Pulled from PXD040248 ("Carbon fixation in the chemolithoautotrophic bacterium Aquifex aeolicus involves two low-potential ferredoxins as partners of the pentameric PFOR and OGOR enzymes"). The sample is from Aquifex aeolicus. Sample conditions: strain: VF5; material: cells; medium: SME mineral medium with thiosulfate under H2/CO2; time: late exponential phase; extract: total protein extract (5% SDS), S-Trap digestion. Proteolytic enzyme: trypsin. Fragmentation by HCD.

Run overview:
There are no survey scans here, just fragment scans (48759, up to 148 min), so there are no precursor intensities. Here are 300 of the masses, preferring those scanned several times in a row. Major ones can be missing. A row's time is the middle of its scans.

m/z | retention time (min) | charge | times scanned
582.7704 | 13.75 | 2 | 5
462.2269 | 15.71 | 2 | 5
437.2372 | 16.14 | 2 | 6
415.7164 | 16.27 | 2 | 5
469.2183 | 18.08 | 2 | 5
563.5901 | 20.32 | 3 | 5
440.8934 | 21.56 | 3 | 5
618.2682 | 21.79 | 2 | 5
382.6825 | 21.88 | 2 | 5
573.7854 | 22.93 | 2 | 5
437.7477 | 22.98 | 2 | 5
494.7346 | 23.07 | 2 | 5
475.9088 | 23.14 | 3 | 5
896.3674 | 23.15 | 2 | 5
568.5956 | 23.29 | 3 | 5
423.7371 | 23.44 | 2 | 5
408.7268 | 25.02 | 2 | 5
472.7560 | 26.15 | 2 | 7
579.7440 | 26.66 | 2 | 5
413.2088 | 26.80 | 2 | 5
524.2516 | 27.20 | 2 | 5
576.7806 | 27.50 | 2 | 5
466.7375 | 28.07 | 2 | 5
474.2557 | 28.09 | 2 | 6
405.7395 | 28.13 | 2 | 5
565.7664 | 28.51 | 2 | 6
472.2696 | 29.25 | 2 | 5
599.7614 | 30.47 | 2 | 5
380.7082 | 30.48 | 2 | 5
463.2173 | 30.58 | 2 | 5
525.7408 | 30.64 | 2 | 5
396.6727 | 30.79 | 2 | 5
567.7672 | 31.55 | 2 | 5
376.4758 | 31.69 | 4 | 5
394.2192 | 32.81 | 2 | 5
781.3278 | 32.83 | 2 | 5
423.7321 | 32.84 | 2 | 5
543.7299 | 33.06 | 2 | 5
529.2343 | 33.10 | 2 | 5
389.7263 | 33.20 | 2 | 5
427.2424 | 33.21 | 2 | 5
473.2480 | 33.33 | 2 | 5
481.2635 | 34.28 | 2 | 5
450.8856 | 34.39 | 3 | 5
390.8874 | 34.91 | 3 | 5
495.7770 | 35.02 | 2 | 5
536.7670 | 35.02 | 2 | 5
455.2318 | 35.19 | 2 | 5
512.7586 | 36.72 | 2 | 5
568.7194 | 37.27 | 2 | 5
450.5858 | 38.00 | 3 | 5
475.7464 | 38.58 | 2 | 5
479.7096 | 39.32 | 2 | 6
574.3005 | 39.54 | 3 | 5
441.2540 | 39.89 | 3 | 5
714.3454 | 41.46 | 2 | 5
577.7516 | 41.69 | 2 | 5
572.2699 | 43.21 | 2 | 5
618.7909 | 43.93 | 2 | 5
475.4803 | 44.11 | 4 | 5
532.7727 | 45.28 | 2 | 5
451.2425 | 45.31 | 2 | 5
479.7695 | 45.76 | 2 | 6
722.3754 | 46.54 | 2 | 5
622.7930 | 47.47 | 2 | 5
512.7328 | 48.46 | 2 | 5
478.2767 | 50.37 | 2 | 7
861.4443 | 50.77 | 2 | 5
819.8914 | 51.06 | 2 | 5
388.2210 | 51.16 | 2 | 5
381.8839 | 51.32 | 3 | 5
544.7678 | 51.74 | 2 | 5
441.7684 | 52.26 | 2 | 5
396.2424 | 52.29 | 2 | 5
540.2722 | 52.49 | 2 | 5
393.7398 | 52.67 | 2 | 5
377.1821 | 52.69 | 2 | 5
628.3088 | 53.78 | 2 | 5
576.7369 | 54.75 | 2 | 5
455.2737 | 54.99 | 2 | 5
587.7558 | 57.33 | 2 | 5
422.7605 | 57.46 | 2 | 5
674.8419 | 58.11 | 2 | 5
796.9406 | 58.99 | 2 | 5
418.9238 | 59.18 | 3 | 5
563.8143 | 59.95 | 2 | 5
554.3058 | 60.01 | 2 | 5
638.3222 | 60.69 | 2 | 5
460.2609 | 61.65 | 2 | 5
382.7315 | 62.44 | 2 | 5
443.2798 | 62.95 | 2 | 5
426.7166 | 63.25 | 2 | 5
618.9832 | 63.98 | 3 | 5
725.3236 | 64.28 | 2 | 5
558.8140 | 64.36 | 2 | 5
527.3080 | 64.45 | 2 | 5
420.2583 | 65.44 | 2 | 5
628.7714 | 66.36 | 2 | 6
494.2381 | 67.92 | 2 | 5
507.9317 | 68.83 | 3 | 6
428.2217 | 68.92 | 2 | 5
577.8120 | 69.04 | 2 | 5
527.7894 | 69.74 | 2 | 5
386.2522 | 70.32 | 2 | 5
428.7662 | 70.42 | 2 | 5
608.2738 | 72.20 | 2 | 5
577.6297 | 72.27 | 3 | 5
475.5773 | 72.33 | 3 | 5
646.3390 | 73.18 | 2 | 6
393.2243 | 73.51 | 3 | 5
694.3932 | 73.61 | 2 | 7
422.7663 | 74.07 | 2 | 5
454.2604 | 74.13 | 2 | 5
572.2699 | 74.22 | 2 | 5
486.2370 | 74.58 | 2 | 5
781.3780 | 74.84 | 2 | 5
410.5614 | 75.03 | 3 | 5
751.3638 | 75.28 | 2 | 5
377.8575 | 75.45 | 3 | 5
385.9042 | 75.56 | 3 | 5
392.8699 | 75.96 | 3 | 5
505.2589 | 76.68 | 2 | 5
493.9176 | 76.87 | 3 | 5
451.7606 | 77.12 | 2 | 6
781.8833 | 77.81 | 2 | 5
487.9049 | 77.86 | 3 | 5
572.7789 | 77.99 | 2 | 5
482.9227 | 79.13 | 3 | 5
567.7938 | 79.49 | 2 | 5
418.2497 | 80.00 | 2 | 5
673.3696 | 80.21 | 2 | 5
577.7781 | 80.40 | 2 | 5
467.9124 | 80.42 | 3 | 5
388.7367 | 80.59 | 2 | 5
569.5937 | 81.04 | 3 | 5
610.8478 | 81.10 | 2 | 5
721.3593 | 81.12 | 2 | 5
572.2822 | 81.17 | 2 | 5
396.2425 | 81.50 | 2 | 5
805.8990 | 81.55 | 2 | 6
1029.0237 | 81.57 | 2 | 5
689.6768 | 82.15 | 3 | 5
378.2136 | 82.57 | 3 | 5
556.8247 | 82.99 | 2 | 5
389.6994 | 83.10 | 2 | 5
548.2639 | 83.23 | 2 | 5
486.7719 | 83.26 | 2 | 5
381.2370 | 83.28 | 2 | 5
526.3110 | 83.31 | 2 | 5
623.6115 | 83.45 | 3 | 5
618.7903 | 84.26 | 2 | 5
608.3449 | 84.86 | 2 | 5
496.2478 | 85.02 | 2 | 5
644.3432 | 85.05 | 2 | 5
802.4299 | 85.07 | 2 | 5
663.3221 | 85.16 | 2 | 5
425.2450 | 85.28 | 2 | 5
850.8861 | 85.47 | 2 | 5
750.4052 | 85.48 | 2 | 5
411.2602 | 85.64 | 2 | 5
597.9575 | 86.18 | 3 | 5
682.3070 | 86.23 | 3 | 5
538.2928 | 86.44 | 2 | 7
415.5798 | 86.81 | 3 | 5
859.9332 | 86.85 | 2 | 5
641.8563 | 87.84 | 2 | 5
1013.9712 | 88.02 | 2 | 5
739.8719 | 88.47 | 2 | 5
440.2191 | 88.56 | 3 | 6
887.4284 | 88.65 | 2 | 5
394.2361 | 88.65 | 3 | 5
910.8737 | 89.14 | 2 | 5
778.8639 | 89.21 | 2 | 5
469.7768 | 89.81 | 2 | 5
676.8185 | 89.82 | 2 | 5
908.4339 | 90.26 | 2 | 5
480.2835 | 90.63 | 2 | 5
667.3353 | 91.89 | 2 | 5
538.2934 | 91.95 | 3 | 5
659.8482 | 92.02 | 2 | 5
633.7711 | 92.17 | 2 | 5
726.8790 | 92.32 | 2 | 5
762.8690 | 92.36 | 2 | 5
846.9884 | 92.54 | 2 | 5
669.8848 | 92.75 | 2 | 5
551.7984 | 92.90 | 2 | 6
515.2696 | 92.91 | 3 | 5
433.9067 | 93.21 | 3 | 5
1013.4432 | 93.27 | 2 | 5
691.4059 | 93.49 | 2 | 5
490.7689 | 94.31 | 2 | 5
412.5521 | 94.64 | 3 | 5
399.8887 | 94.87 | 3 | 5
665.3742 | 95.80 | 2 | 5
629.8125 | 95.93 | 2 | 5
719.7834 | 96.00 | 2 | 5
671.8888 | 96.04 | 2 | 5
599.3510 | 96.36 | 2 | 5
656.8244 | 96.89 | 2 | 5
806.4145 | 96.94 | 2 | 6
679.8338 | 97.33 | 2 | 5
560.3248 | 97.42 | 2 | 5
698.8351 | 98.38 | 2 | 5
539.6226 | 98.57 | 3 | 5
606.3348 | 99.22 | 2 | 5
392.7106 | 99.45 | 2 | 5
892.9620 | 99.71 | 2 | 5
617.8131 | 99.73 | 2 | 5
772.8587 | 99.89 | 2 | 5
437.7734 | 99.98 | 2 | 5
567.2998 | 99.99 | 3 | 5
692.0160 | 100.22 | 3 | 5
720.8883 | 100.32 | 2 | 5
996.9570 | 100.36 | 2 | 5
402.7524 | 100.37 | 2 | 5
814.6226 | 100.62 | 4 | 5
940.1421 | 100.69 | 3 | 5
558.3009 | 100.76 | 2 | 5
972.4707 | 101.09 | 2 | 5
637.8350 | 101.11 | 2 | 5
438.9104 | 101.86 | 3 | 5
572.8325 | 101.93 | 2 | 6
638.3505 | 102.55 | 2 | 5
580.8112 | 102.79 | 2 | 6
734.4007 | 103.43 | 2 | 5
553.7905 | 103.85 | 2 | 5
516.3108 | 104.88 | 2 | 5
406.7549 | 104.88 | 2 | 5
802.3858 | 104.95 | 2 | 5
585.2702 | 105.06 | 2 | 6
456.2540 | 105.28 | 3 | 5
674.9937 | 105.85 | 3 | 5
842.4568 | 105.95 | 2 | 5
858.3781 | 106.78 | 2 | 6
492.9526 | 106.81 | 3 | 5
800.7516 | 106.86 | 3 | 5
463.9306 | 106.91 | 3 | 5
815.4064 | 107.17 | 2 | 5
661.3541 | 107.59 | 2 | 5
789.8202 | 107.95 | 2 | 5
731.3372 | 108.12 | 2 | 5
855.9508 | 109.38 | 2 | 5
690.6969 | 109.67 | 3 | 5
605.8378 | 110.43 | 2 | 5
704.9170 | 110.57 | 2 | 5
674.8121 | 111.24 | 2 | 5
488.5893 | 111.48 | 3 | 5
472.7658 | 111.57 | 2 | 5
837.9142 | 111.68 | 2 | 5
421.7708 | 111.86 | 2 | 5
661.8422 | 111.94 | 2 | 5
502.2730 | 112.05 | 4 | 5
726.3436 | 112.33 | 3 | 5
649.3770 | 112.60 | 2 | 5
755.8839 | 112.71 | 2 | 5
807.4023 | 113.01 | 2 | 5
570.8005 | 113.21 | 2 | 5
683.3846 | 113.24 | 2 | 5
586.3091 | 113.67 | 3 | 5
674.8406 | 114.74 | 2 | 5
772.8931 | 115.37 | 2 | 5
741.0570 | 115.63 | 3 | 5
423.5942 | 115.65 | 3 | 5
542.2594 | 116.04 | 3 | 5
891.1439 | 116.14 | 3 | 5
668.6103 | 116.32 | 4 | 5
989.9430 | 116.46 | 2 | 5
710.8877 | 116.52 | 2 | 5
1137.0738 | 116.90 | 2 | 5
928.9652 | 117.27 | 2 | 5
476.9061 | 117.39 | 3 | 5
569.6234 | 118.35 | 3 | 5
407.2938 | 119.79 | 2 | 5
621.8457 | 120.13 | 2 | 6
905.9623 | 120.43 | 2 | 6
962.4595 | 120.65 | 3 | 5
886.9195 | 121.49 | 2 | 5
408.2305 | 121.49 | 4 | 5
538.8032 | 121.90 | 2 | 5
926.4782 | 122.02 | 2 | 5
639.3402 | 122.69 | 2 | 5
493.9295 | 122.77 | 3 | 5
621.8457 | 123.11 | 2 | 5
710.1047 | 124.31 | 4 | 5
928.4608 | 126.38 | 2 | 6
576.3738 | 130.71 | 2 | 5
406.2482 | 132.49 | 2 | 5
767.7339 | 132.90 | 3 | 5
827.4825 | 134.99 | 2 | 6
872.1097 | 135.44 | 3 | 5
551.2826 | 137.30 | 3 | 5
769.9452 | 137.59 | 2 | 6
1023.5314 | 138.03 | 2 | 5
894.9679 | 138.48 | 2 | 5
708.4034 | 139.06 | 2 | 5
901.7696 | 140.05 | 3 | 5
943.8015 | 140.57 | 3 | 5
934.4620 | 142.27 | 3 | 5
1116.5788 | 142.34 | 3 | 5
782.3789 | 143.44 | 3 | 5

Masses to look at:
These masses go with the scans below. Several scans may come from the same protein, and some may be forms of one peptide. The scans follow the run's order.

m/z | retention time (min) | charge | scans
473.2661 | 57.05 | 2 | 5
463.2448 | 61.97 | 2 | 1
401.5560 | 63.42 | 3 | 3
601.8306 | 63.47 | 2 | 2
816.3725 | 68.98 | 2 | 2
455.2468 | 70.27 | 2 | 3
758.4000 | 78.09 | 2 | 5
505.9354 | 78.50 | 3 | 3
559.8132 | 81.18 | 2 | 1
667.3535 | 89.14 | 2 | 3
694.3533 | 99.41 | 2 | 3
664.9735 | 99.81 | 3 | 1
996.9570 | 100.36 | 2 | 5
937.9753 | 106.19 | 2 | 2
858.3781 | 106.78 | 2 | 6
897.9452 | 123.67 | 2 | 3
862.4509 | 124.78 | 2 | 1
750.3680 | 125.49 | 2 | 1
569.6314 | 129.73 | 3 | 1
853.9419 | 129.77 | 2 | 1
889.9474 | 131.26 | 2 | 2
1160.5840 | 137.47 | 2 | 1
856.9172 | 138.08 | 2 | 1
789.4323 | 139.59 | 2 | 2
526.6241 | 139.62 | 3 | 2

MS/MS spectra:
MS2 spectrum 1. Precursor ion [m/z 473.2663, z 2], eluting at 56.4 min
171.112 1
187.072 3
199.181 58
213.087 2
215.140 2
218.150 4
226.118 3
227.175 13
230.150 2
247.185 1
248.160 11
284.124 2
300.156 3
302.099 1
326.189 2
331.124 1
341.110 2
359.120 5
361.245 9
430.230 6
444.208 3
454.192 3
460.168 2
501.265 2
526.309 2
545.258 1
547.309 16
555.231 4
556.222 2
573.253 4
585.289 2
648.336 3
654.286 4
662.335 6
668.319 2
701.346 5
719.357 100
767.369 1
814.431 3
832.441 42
Peak labels:
171.11: LG internal
187.07: GE internal
199.18: a2
215.14: LT internal
227.18: b2
230.15: y2-H2O
248.16: y2
300.16: GEL internal
302.10: DGE internal
359.12: GDGE internal
361.25: y3
547.31: y5
585.29: b6
662.34: y6
701.35: y7-H2O
719.36: y7
814.43: y8-H2O
832.44: y8
Best match: ILGDGELTK [secure, 99%]
Probably co-isolated: GSHSGEVLFAPDAK (3+, m/z 472.24): y2 218.15, y4 430.23, y5 501.27, y6 648.34, b7 654.29, b8 767.37

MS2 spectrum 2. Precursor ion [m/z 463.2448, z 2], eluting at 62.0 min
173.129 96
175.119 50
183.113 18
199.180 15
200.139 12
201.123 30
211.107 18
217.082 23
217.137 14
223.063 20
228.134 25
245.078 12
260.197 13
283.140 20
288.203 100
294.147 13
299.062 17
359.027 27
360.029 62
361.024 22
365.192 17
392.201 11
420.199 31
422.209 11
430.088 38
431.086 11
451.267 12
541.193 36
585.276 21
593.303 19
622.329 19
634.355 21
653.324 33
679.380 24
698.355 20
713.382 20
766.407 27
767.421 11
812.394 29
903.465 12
Peak labels:
200.14: a2
211.11: b2-NH3
228.13: b2
294.15: y2
422.21: y3
585.28: y4
634.36: y5-CH4SO
698.36: y5
812.39: y6
Best match: LNLYQM(ox)K [probable, 90%]

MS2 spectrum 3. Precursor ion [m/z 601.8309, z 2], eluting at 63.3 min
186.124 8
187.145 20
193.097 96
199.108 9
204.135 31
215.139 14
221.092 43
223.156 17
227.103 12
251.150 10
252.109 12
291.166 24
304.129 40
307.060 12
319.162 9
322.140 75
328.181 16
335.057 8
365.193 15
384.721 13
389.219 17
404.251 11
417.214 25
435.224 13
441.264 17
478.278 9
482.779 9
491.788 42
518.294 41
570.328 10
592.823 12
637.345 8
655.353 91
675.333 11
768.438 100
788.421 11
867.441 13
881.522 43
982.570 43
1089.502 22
Peak labels:
186.12: y2-H2O
187.15: TI-CO internal
193.10: a2
204.14: y2
215.14: TI internal
221.09: b2
223.16: IH-CO internal
251.15: IH internal
252.11: HN internal
291.17: y3
304.13: b3-H2O
322.14: b3
328.18: y6++
365.19: IHN internal
384.72: y7++
404.25: y4
417.21: b4-H2O
435.22: b4
441.26: y8++
478.28: IIHN internal
482.78: y9-H2O++
491.79: y9++
518.29: y5
592.82: parent-H2O++
637.35: y6-H2O
655.35: y6
768.44: y7
881.52: y8
982.57: y9
Best match: GYTIIHNLSGK [secure, 99%]

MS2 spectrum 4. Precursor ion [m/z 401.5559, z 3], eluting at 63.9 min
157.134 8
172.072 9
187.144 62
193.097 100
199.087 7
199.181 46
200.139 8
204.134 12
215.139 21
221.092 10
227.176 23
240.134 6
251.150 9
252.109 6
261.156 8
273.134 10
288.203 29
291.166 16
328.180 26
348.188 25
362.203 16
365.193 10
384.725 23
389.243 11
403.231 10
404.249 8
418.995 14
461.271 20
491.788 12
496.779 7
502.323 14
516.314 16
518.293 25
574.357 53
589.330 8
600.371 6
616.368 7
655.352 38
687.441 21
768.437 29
The same neutral mass as scan 3, at another charge. Recurring here: that scan's y3, y4, y5, y6, y6++, y7, y7++ and y9++.
Peak labels:
193.10: a2
204.13: y2
221.09: b2
291.17: y3
328.18: y6++
365.19: IHN internal
384.73: y7++
404.25: y4
491.79: y9++
518.29: y5
655.35: y6
768.44: y7
Best match: GYTIIHNLSGK [secure, 99%]

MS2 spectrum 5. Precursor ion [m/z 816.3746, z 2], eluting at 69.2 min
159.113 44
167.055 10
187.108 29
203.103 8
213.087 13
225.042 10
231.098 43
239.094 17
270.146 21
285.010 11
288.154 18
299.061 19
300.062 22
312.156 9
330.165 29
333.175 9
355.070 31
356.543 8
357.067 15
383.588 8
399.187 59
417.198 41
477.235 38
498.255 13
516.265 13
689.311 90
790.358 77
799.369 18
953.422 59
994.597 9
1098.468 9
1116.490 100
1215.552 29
Peak labels:
159.11: a2
187.11: b2
203.10: TE-CO internal
213.09: PD internal
231.10: TE internal
270.15: b3-H2O
288.15: b3
312.16: VTE-H2O internal
330.17: VTE internal
333.18: y3
399.19: b4-H2O
417.20: b4
477.24: y5
498.26: b5-H2O
516.27: b5
689.31: y7
790.36: y8
953.42: y9
1098.47: y10-H2O
1116.49: y10
1215.55: y11
Best match: SVTEVYYTPDGSGEK [secure, 99%]

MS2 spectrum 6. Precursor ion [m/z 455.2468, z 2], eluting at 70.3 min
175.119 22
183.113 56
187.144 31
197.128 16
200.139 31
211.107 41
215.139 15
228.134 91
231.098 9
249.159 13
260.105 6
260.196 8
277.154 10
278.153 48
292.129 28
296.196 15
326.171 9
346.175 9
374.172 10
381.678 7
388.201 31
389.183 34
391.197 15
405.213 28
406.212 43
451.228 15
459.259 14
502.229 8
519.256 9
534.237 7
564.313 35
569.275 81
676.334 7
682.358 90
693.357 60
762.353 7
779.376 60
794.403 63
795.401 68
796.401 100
Relative to scan 2, the neutral mass is about 16.00 Da lighter. Recurring here: scan 2's b2. Moved by the same mass: that scan's y2 to 278.15, y3 to 406.21, y4 to 569.28, y5 to 682.36, y6 to 796.40.
Peak labels:
200.14: a2
211.11: b2-NH3
228.13: b2
249.16: LY-CO internal
260.11: QM internal
277.15: LY internal
278.15: y2
292.13: YQ internal
388.20: y3-H2O
389.18: y3-NH3
391.20: NLY internal
405.21: LYQ internal
406.21: y3
519.26: NLYQ internal
569.28: y4
682.36: y5
779.38: y6-NH3
796.40: y6
Best match: LNLYQMK [secure, 99%]

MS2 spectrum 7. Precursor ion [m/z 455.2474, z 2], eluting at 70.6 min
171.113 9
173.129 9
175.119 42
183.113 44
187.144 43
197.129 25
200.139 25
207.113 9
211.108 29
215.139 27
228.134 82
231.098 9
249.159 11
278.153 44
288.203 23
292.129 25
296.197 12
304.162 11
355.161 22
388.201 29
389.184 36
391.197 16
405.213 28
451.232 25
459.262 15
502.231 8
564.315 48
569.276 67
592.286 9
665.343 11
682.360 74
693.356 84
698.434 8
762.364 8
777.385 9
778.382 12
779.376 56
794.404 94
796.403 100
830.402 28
The same precursor as scan 6 and at about the same time. Recurring here: that scan's b2, y2, y4, y5 and y6.
Peak labels:
200.14: a2
211.11: b2-NH3
228.13: b2
278.15: y2
292.13: YQ internal
388.20: y3-H2O
389.18: y3-NH3
391.20: NLY internal
405.21: LYQ internal
569.28: y4
682.36: y5
779.38: y6-NH3
796.40: y6
Best match: LNLYQMK [secure, 99%]
Probably co-isolated: ITELFER (2+, m/z 454.25): y1 175.12, b2 215.14, y2 304.16, y3 451.23, y4 564.32, y5 693.36, y6 794.40

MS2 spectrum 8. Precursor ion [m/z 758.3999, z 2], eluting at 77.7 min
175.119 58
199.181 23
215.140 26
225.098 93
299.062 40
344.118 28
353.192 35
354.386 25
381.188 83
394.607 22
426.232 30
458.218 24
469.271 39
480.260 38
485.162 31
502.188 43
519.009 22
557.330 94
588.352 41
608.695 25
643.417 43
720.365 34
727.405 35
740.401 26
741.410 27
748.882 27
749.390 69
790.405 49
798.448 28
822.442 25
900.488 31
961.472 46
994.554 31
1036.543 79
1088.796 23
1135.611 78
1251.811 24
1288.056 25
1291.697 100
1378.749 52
Peak labels:
175.12: y1
225.10: b2
353.19: a4
381.19: b4
480.26: b5
588.35: y5
749.39: parent-H2O++
790.41: y7
1036.54: y9
1135.61: y10
1291.70: y12
1378.75: y13
Best match: HSGVVFVSDVQVSR [secure, 99%]

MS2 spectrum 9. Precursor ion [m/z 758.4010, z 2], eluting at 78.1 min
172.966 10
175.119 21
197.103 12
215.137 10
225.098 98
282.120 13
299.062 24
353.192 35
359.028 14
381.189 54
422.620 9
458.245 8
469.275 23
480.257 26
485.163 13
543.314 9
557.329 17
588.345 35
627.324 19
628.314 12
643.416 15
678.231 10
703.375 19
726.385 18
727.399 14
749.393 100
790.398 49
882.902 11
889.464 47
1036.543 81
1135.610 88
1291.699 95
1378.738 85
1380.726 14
Same precursor as scan 8 and at about the same time. The peaks in common include scan 8's b5, y1, y5, y7, y9, y10, y12 and y13.
Peak labels:
175.12: y1
197.10: a2
225.10: b2
282.12: b3
353.19: a4
381.19: b4
480.26: b5
588.35: y5
627.32: b6
703.38: y6
749.39: parent-H2O++
790.40: y7
1036.54: y9
1135.61: y10
1291.70: y12
1378.74: y13
Best match: HSGVVFVSDVQVSR [secure, 99%]

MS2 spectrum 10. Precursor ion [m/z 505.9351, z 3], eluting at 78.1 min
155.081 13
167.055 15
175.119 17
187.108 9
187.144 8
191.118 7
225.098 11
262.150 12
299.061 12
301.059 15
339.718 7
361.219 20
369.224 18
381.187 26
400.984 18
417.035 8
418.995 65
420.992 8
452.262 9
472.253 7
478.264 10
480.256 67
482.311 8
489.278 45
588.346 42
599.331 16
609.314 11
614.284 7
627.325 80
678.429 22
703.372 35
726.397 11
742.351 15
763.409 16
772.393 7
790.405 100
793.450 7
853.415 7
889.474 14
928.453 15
Same neutral mass as scan 8, at another charge and at about the same time. Recurring here: that scan's b2, b4, b5, y1, y5 and y7.
Peak labels:
175.12: y1
187.11: VS internal
225.10: b2
262.15: y2
361.22: y3
381.19: b4
452.26: a5
472.25: y4-NH3
480.26: b5
489.28: y4
588.35: y5
599.33: a6
609.31: b6-H2O
627.33: b6
703.37: y6
726.40: b7
772.39: y7-H2O
790.41: y7
889.47: y8
928.45: b9
Best match: HSGVVFVSDVQVSR [secure, 99%]

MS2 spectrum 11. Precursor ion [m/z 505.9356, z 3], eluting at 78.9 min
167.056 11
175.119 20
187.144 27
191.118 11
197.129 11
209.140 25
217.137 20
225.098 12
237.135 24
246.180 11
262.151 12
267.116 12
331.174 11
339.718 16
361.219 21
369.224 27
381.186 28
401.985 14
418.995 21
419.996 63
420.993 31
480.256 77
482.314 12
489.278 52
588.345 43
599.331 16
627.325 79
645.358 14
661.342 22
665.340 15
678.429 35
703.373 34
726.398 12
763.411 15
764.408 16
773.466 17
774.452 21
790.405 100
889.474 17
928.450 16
Same neutral mass as scan 8, in a different charge state. Recurring here: that scan's b2, b4, b5, y1, y5 and y7.
Peak labels:
175.12: y1
225.10: b2
262.15: y2
361.22: y3
381.19: b4
480.26: b5
489.28: y4
588.35: y5
599.33: a6
627.33: b6
703.37: y6
726.40: b7
790.41: y7
889.47: y8
928.45: b9
Best match: HSGVVFVSDVQVSR [secure, 99%]

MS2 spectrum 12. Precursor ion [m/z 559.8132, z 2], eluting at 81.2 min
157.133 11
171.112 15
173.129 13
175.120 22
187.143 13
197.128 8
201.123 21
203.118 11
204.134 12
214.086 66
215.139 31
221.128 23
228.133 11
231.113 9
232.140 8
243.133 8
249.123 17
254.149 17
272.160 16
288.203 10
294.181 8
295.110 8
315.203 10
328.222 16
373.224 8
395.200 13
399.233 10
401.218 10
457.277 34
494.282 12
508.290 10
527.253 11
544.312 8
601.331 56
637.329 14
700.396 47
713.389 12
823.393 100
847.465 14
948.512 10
Peak labels:
171.11: b2
204.13: y2
254.15: b3-H2O
272.16: b3
401.22: b4-H2O
457.28: y5
544.31: y6
601.33: y7
700.40: y8
847.47: y9
948.51: y10
Best match: GLTFVGSPGVGK [secure, 99%]
Probably co-isolated: FM(ox)GEELYGR (2+, m/z 559.25): y1 175.12, y2 232.14, b2 295.11, y3 395.20, y4 508.29, y5 637.33, y7 823.39

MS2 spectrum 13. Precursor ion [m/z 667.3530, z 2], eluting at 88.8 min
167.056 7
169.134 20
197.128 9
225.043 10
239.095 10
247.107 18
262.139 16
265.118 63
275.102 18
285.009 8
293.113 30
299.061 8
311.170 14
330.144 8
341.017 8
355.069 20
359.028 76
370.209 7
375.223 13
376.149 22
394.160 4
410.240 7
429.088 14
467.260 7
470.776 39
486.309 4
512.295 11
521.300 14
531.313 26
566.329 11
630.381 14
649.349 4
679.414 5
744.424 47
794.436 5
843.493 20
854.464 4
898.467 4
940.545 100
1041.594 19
Peak labels:
169.13: PV-CO internal
197.13: PV internal
262.14: y2
265.12: a2
275.10: b2-H2O
293.11: b2
311.17: PVN internal
370.21: VNVG internal
375.22: y3
376.15: b3-H2O
394.16: b3
410.24: PVNV internal
467.26: PVNVG internal
470.78: y9++
512.30: y10-H2O++
521.30: y10++
531.31: y5
566.33: PVNVGV internal
630.38: y6
744.42: y7
843.49: y8
940.55: y9
1041.59: y10
Best match: EYTPVNVGVIDK [secure, 99%]

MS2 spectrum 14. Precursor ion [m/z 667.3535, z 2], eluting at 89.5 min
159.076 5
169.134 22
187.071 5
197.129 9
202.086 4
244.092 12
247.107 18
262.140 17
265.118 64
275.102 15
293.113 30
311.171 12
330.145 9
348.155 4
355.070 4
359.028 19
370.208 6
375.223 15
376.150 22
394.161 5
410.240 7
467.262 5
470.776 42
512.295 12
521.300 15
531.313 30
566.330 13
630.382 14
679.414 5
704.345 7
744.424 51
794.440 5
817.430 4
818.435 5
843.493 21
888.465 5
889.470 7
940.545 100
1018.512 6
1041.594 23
The same precursor as scan 13. Shared peaks include scan 13's y5, y6, y7, y8, y9, y9++, y10 and y10++.
Peak labels:
169.13: PV-CO internal
197.13: PV internal
262.14: y2
265.12: a2
275.10: b2-H2O
293.11: b2
311.17: PVN internal
370.21: VNVG internal
375.22: y3
376.15: b3-H2O
394.16: b3
410.24: PVNV internal
467.26: PVNVG internal
470.78: y9++
512.30: y10-H2O++
521.30: y10++
531.31: y5
566.33: PVNVGV internal
630.38: y6
744.42: y7
843.49: y8
940.55: y9
1041.59: y10
Best match: EYTPVNVGVIDK [secure, 99%]
Probably co-isolated: DAGAEAIAEEVEK (2+, m/z 666.32): b2 187.07, b3 244.09, y6 704.35, y7 817.43, y8 888.47

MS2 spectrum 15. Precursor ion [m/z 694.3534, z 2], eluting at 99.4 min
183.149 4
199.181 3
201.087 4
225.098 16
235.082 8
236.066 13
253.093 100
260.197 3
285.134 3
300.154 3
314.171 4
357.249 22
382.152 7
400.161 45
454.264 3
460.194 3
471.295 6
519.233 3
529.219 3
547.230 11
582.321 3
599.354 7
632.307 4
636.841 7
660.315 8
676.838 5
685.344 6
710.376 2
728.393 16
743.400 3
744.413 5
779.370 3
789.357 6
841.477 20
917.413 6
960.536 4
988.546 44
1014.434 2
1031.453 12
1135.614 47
Peak labels: nothing assigned
Best match: not identified

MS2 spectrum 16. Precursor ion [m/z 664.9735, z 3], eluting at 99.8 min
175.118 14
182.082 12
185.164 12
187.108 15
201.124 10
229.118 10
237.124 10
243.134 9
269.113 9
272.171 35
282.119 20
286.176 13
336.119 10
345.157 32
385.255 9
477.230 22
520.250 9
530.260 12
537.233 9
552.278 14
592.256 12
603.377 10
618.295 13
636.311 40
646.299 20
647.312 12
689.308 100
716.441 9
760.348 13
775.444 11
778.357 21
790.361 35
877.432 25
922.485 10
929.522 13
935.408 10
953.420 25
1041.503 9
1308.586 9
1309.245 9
Against scan 5, the neutral mass is about 361.16 Da heavier. The peaks in common include that scan's y5, y7, y8 and y9. Shifted by that mass: that scan's b4 to 778.36 (b7 here), b5 to 877.43 (b8 here).
Peak labels:
187.11: SV internal
201.12: VT internal
229.12: EV internal
345.16: y7++
477.23: y5
530.26: b5-H2O
592.26: y6
689.31: y7
760.35: b7-H2O
778.36: b7
790.36: y8
877.43: b8
935.41: y9-H2O
953.42: y9
Best match: TPYSVTEVYYTPDGSGEK [probable, 90%]
Probably co-isolated: DGYAM(ox)NYLIPR (2+, m/z 664.82): y1 175.12, y2 272.17, b3 336.12, y3 385.26, y6 775.44, y7 922.49

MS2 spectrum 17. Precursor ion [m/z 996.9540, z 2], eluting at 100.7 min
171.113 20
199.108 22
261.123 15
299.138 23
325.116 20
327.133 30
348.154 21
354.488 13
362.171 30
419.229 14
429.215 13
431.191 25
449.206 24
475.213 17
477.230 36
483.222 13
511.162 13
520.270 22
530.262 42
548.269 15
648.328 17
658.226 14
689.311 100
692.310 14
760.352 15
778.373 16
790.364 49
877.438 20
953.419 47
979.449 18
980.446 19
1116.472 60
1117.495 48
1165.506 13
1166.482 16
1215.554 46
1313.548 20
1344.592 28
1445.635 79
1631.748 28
Same neutral mass as scan 16, at another charge. Shared peaks include scan 16's b7, b8, y5, y7, y8 and y9.
Peak labels:
171.11: a2
199.11: b2
261.12: PY internal
299.14: YY-CO internal
327.13: YY internal
348.15: PYS internal
362.17: b3
431.19: b4-H2O
449.21: b4
477.23: y5
530.26: b5-H2O
548.27: b5
689.31: y7
760.35: b7-H2O
778.37: b7
790.36: y8
877.44: b8
953.42: y9
1116.47: y10
1215.55: y11
1344.59: y12
1445.64: y13
1631.75: y15
Best match: TPYSVTEVYYTPDGSGEK [secure, 99%]

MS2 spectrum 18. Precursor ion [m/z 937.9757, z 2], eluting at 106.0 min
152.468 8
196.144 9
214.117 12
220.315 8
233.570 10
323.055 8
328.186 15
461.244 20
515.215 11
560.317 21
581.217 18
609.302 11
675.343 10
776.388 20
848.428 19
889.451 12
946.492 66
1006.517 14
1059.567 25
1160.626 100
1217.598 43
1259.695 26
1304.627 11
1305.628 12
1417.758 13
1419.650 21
Peak labels:
214.12: b2
461.24: y4
515.22: b5
560.32: y5
675.34: y6
776.39: y7
946.49: y9
1059.57: y10
1160.63: y11
1259.70: y12
1417.76: y14
Best match: VNEDGTVTLGLTDVGQTR [secure, 99%]

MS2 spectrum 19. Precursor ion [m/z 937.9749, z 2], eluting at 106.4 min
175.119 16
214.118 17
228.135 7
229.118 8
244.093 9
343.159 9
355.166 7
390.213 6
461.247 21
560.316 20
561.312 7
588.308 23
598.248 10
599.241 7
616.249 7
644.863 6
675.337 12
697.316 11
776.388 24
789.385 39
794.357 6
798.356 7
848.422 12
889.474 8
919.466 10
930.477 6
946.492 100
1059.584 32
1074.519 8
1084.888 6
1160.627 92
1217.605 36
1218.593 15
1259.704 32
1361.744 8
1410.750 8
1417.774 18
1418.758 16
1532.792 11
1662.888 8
Same precursor as scan 18 and at about the same time. Recurring here: scan 18's y5, y6, y7, y9, y10, y11, y12 and y14.
Peak labels:
175.12: y1
214.12: b2
244.09: NE internal
343.16: b3
461.25: y4
560.32: y5
598.25: b6-H2O
675.34: y6
697.32: b7-H2O
776.39: y7
798.36: b8-H2O
889.47: y8
946.49: y9
1059.58: y10
1160.63: y11
1259.70: y12
1417.77: y14
1532.79: y15
Best match: VNEDGTVTLGLTDVGQTR [secure, 99%]

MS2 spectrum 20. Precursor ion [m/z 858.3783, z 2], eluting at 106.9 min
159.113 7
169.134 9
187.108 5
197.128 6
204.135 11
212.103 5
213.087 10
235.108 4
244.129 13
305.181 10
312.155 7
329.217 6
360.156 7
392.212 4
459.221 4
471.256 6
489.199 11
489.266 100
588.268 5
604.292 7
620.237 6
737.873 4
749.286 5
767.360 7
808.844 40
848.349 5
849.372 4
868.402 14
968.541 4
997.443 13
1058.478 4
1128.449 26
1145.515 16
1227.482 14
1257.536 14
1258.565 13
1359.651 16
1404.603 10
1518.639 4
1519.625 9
Peak labels: nothing assigned
Best match: no confident match

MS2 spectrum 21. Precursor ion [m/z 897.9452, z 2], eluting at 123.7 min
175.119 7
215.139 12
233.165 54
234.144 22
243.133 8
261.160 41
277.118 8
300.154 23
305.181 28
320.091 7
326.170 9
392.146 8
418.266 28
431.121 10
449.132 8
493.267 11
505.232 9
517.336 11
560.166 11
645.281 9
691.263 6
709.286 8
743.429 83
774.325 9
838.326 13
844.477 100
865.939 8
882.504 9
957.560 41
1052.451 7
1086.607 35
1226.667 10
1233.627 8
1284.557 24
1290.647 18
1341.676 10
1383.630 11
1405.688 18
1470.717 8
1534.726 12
Peak labels:
215.14: IT internal
233.17: a2
234.14: y2
243.13: EI internal
261.16: b2
277.12: FE internal
305.18: y3
320.09: DGM(ox) internal
326.17: PEV internal
392.15: FED internal
418.27: y4
449.13: EDGM(ox) internal
505.23: b4
517.34: y5
709.29: b6
743.43: y7
774.33: b7-CH4SO
838.33: b7
844.48: y8
957.56: y9
1052.45: b9
1086.61: y10
1226.67: y12-CH4SO
1233.63: y11
1290.65: y12
1405.69: y13
1534.73: y14
Best match: LFEDGM(ox)EITPEVLASK [secure, 99%]

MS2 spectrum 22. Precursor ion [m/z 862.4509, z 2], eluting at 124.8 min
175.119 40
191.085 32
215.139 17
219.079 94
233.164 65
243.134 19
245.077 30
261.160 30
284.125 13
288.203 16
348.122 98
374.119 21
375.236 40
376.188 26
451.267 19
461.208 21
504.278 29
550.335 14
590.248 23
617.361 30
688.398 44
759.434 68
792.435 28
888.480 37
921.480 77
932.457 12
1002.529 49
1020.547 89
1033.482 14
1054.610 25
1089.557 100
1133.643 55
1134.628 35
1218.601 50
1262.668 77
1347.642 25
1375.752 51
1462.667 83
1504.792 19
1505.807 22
Peak labels:
175.12: y1
191.09: a2
215.14: EI-CO internal
219.08: b2
243.13: EI internal
284.13: b3-CH4SO
288.20: y2
348.12: b3
451.27: y3
461.21: b4
504.28: QVYL internal
550.34: y4
590.25: b5
792.44: y6
921.48: y7
1002.53: y8-H2O
1020.55: y8
1133.64: y9
1262.67: y10
1375.75: y11
1504.79: y12
1505.81: y12 isotope
Best match: M(ox)AEIELVENQVYLR at M+1 [probable, 90%]

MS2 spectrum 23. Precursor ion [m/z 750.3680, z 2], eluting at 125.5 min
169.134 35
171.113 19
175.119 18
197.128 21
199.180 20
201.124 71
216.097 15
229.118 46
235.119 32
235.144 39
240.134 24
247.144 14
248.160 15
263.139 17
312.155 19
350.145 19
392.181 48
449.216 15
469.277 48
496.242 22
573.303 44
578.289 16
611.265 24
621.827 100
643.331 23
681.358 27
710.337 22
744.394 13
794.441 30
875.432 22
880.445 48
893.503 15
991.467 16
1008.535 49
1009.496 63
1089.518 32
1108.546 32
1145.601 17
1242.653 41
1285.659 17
Peak labels:
201.12: a2
229.12: b2
392.18: b3
496.24: y4
611.27: y5
710.34: y6
880.45: y8
991.47: y9-H2O
1009.50: y9
1108.55: y10
Best match: DIYVEGIVDYEGK [secure, 99%]

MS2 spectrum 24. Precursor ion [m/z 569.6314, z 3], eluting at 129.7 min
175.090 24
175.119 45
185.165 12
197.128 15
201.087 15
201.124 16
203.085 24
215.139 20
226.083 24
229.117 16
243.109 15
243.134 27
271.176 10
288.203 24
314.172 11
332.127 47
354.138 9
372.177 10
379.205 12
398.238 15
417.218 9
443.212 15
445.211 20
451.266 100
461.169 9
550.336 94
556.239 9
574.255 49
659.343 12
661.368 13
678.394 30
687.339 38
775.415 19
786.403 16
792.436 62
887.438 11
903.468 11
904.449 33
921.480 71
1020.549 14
Peak labels:
175.09: a2
175.12: y1
201.09: AE internal
201.12: VE-CO internal
203.09: b2
215.14: EI-CO internal
229.12: VE internal
243.11: NQ internal
243.13: EI internal
271.18: y2-NH3
288.20: y2
314.17: AEI internal
332.13: b3
372.18: EIE internal
417.22: a4
443.21: AEIE internal
445.21: b4
451.27: y3
550.34: y4
556.24: b5-H2O
574.26: b5
659.34: a6
661.37: y5-NH3
678.39: y5
687.34: b6
775.42: y6-NH3
786.40: b7
792.44: y6
903.47: y7-H2O
904.45: y7-NH3
921.48: y7
1020.55: y8
Best match: MAEIELVENQVYLR [secure, 99%]

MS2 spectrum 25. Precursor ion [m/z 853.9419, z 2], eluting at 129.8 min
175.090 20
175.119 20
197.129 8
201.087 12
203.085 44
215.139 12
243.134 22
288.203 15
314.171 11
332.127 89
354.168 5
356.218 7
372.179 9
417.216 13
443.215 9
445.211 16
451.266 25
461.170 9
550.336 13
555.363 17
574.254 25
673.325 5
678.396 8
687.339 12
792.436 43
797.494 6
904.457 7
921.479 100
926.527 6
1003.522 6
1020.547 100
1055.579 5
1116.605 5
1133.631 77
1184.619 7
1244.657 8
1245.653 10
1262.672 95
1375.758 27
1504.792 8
Same neutral mass as scan 24, at another charge and at about the same time. Shared peaks include scan 24's y1, y2, y3, y4, y5, y6, y7 and y8.
Peak labels:
175.09: a2
175.12: y1
201.09: AE internal
203.09: b2
215.14: EI-CO internal
243.13: EI internal
288.20: y2
314.17: AEI internal
332.13: b3
354.17: EIE-H2O internal
356.22: IEL internal
372.18: EIE internal
417.22: a4
443.22: AEIE internal
445.21: b4
451.27: y3
550.34: y4
574.25: b5
678.40: y5
687.34: b6
792.44: y6
904.46: y7-NH3
921.48: y7
1003.52: y8-NH3
1020.55: y8
1116.61: y9-NH3
1133.63: y9
1244.66: y10-H2O
1245.65: y10-NH3
1262.67: y10
1375.76: y11
1504.79: y12
Best match: MAEIELVENQVYLR [secure, 99%]

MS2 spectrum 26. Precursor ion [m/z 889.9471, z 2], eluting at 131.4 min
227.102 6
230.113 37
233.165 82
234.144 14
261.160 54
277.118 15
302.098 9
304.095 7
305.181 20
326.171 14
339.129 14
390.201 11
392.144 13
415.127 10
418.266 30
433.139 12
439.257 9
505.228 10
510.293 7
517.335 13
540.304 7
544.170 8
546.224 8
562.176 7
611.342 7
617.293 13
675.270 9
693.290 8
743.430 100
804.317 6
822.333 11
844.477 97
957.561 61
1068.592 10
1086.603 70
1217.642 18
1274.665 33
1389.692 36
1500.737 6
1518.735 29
Compared with scan 21, the neutral mass is about 16.00 Da lighter. Shared peaks include that scan's y2, y3, y4, y5, y7, y8, y9 and y10. Shifted by that mass: scan 21's b6 to 693.29, b7 to 822.33, y11 to 1217.64, y12 to 1274.67, y13 to 1389.69.
Peak labels:
227.10: PE internal
233.17: a2
234.14: y2
261.16: b2
277.12: FE internal
302.10: EDG internal
304.10: DGM internal
305.18: y3
326.17: PEV internal
390.20: b3
392.14: FED internal
418.27: y4
433.14: EDGM internal
439.26: PEVL internal
505.23: b4
510.29: PEVLA internal
517.34: y5
693.29: b6
743.43: y7
804.32: b7-H2O
822.33: b7
844.48: y8
957.56: y9
1068.59: y10-H2O
1086.60: y10
1217.64: y11
1274.67: y12
1389.69: y13
1500.74: y14-H2O
1518.74: y14
Best match: LFEDGMEITPEVLASK [secure, 99%]

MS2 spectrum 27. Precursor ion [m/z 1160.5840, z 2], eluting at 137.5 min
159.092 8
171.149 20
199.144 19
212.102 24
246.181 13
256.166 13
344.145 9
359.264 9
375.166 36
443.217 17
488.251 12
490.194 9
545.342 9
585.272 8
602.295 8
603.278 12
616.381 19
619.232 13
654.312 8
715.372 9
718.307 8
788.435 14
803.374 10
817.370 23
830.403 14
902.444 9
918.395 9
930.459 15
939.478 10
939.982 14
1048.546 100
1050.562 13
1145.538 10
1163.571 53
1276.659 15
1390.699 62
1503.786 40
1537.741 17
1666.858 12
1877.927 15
Peak labels:
159.09: Imm-W
171.15: a2
199.14: b2
212.10: PN internal
246.18: y2
344.15: VED internal
359.26: y3
375.17: PNY internal
443.22: b4
488.25: PNYI internal
490.19: DPNY internal
545.34: y4
602.30: PNYIN internal
616.38: y5
654.31: b6
788.44: y7
817.37: b7
930.46: b8
939.48: y16++
939.98: y16++ isotope
1048.55: y9
1163.57: y10
1276.66: y11
1390.70: y12
1503.79: y13
1666.86: y14
1877.93: y16
Best match: VVEDPNYINIDPYGDAWIVK [secure, 99%]

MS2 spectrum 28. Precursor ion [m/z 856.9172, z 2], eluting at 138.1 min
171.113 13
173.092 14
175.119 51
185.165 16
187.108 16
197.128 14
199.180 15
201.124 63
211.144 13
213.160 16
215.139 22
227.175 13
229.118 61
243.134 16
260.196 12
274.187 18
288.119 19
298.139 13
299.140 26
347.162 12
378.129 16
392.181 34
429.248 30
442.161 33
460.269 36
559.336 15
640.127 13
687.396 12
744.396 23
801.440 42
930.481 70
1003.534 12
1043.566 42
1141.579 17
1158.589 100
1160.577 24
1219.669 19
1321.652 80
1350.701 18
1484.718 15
Peak labels:
175.12: y1
201.12: a2
215.14: IE-CO internal
229.12: b2
243.13: IE internal
274.19: y2
392.18: b3
442.16: YYD internal
460.27: y3
559.34: y4
687.40: y5
801.44: y6
930.48: y7
1043.57: y8
1141.58: y9-NH3
1158.59: y9
1321.65: y10
1484.72: y11
Best match: DLYYDIENQVWVR [secure, 99%]

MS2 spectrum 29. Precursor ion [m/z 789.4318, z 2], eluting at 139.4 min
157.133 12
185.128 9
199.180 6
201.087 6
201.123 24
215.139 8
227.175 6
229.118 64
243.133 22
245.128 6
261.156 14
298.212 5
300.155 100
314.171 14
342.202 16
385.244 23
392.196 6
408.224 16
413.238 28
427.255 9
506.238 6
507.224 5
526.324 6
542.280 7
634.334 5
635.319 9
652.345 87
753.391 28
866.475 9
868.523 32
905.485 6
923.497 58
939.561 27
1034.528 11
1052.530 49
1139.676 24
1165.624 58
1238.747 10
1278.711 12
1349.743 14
Peak labels:
157.13: AI-CO internal
185.13: AI internal
199.18: IL-CO internal
201.09: EA internal
201.12: a2
215.14: LT internal
227.18: IL internal
229.12: b2
243.13: LE internal
245.13: PF internal
261.16: y2
298.21: AIL internal
300.16: b3
314.17: EAI internal
385.24: a4
392.20: PFF internal
408.22: y3
413.24: b4
427.26: EAIL internal
506.24: PFFN internal
526.32: b5
635.32: y5-NH3
652.35: y5
753.39: y6
866.48: y7
905.49: y8-H2O
923.50: y8
1034.53: y9-H2O
1052.53: y9
1165.62: y10
1278.71: y11
1349.74: y12
Best match: VEAILEGLTPFFNK [secure, 99%]

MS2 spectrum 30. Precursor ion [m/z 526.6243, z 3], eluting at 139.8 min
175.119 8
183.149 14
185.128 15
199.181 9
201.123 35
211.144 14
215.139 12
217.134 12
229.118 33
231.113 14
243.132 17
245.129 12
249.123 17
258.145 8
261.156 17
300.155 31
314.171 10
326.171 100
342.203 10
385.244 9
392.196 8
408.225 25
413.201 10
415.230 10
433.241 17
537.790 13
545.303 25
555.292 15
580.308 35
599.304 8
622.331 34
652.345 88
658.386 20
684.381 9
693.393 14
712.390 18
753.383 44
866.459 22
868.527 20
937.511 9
Same neutral mass as scan 29, at another charge and at about the same time. Shared peaks include scan 29's b2, b3, y2, y3 and y5.
Peak labels:
201.12: a2
229.12: b2
261.16: y2
300.16: b3
314.17: EAI internal
392.20: PFF internal
408.23: y3
555.29: y4
652.35: y5
712.39: b7
Best match: VEAILEGLTPFFNK [secure, 99%]
Probably co-isolated: LEVVSIAPLIGEAIR (3+, m/z 527.32): y1 175.12, b2 243.13, b3 342.20, y5 545.30, y6 658.39, y8 868.53

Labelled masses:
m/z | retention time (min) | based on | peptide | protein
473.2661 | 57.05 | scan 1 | ILGDGELTK | rplO
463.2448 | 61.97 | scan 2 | LNLYQM(ox)K | Nitrogen regulatory protein P-II (O67025)
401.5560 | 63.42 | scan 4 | GYTIIHNLSGK | Nitrogen regulatory protein P-II (O67025)
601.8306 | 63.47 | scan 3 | GYTIIHNLSGK | Nitrogen regulatory protein P-II (O67025)
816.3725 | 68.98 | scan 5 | SVTEVYYTPDGSGEK | aq_914
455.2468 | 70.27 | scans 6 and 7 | LNLYQMK | Nitrogen regulatory protein P-II (O67025)
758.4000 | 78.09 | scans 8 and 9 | HSGVVFVSDVQVSR | Nitrogen regulatory protein P-II (O67025)
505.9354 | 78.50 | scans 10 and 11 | HSGVVFVSDVQVSR | Nitrogen regulatory protein P-II (O67025)
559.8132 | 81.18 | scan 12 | GLTFVGSPGVGK | dnaC
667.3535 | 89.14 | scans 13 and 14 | EYTPVNVGVIDK | rplO
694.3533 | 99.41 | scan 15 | unknown | -
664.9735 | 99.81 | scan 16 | TPYSVTEVYYTPDGSGEK | aq_914
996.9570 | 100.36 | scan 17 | TPYSVTEVYYTPDGSGEK | aq_914
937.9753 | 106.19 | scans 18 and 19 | VNEDGTVTLGLTDVGQTR | gcvH3
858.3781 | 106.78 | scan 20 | unknown | -
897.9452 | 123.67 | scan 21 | LFEDGM(ox)EITPEVLASK | rplO
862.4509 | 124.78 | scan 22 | M(ox)AEIELVENQVYLR at M+1 | aq_914
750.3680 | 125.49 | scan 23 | DIYVEGIVDYEGK | aq_914
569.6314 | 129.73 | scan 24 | MAEIELVENQVYLR | aq_914
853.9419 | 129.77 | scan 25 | MAEIELVENQVYLR | aq_914
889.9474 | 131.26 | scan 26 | LFEDGMEITPEVLASK | rplO
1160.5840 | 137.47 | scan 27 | VVEDPNYINIDPYGDAWIVK | gcvH3
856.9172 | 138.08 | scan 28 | DLYYDIENQVWVR | gcvH3
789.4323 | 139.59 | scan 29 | VEAILEGLTPFFNK | Nitrogen regulatory protein P-II (O67025)
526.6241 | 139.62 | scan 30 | VEAILEGLTPFFNK | Nitrogen regulatory protein P-II (O67025)

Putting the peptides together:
- Scans 1, 13, 14, 21 and 26: 3 peptides of Large ribosomal subunit protein uL15 (rplO, O67561). These scans cover residues 75-102 and 113-121 of its 149 residues.
- Scans 2, 3, 4, 6, 7, 8, 9, 10, 11, 29 and 30: 4 peptides of Nitrogen regulatory protein P-II (aq_862, O67025). These scans cover residues 4-10, 35-45 and 75-102 of its 109 residues.
- Scans 5, 16, 17, 22, 23, 24 and 25: 4 peptides of Uncharacterized protein aq_914 (aq_914, O67059). These scans cover residues 39-51, 60-77 and 87-100 of its 118 residues.
- Scans 18, 19, 27 and 28: 3 peptides of Glycine cleavage system H protein 3 (gcvH3, O67080). These scans cover residues 22-52 and 101-120 of its 161 residues.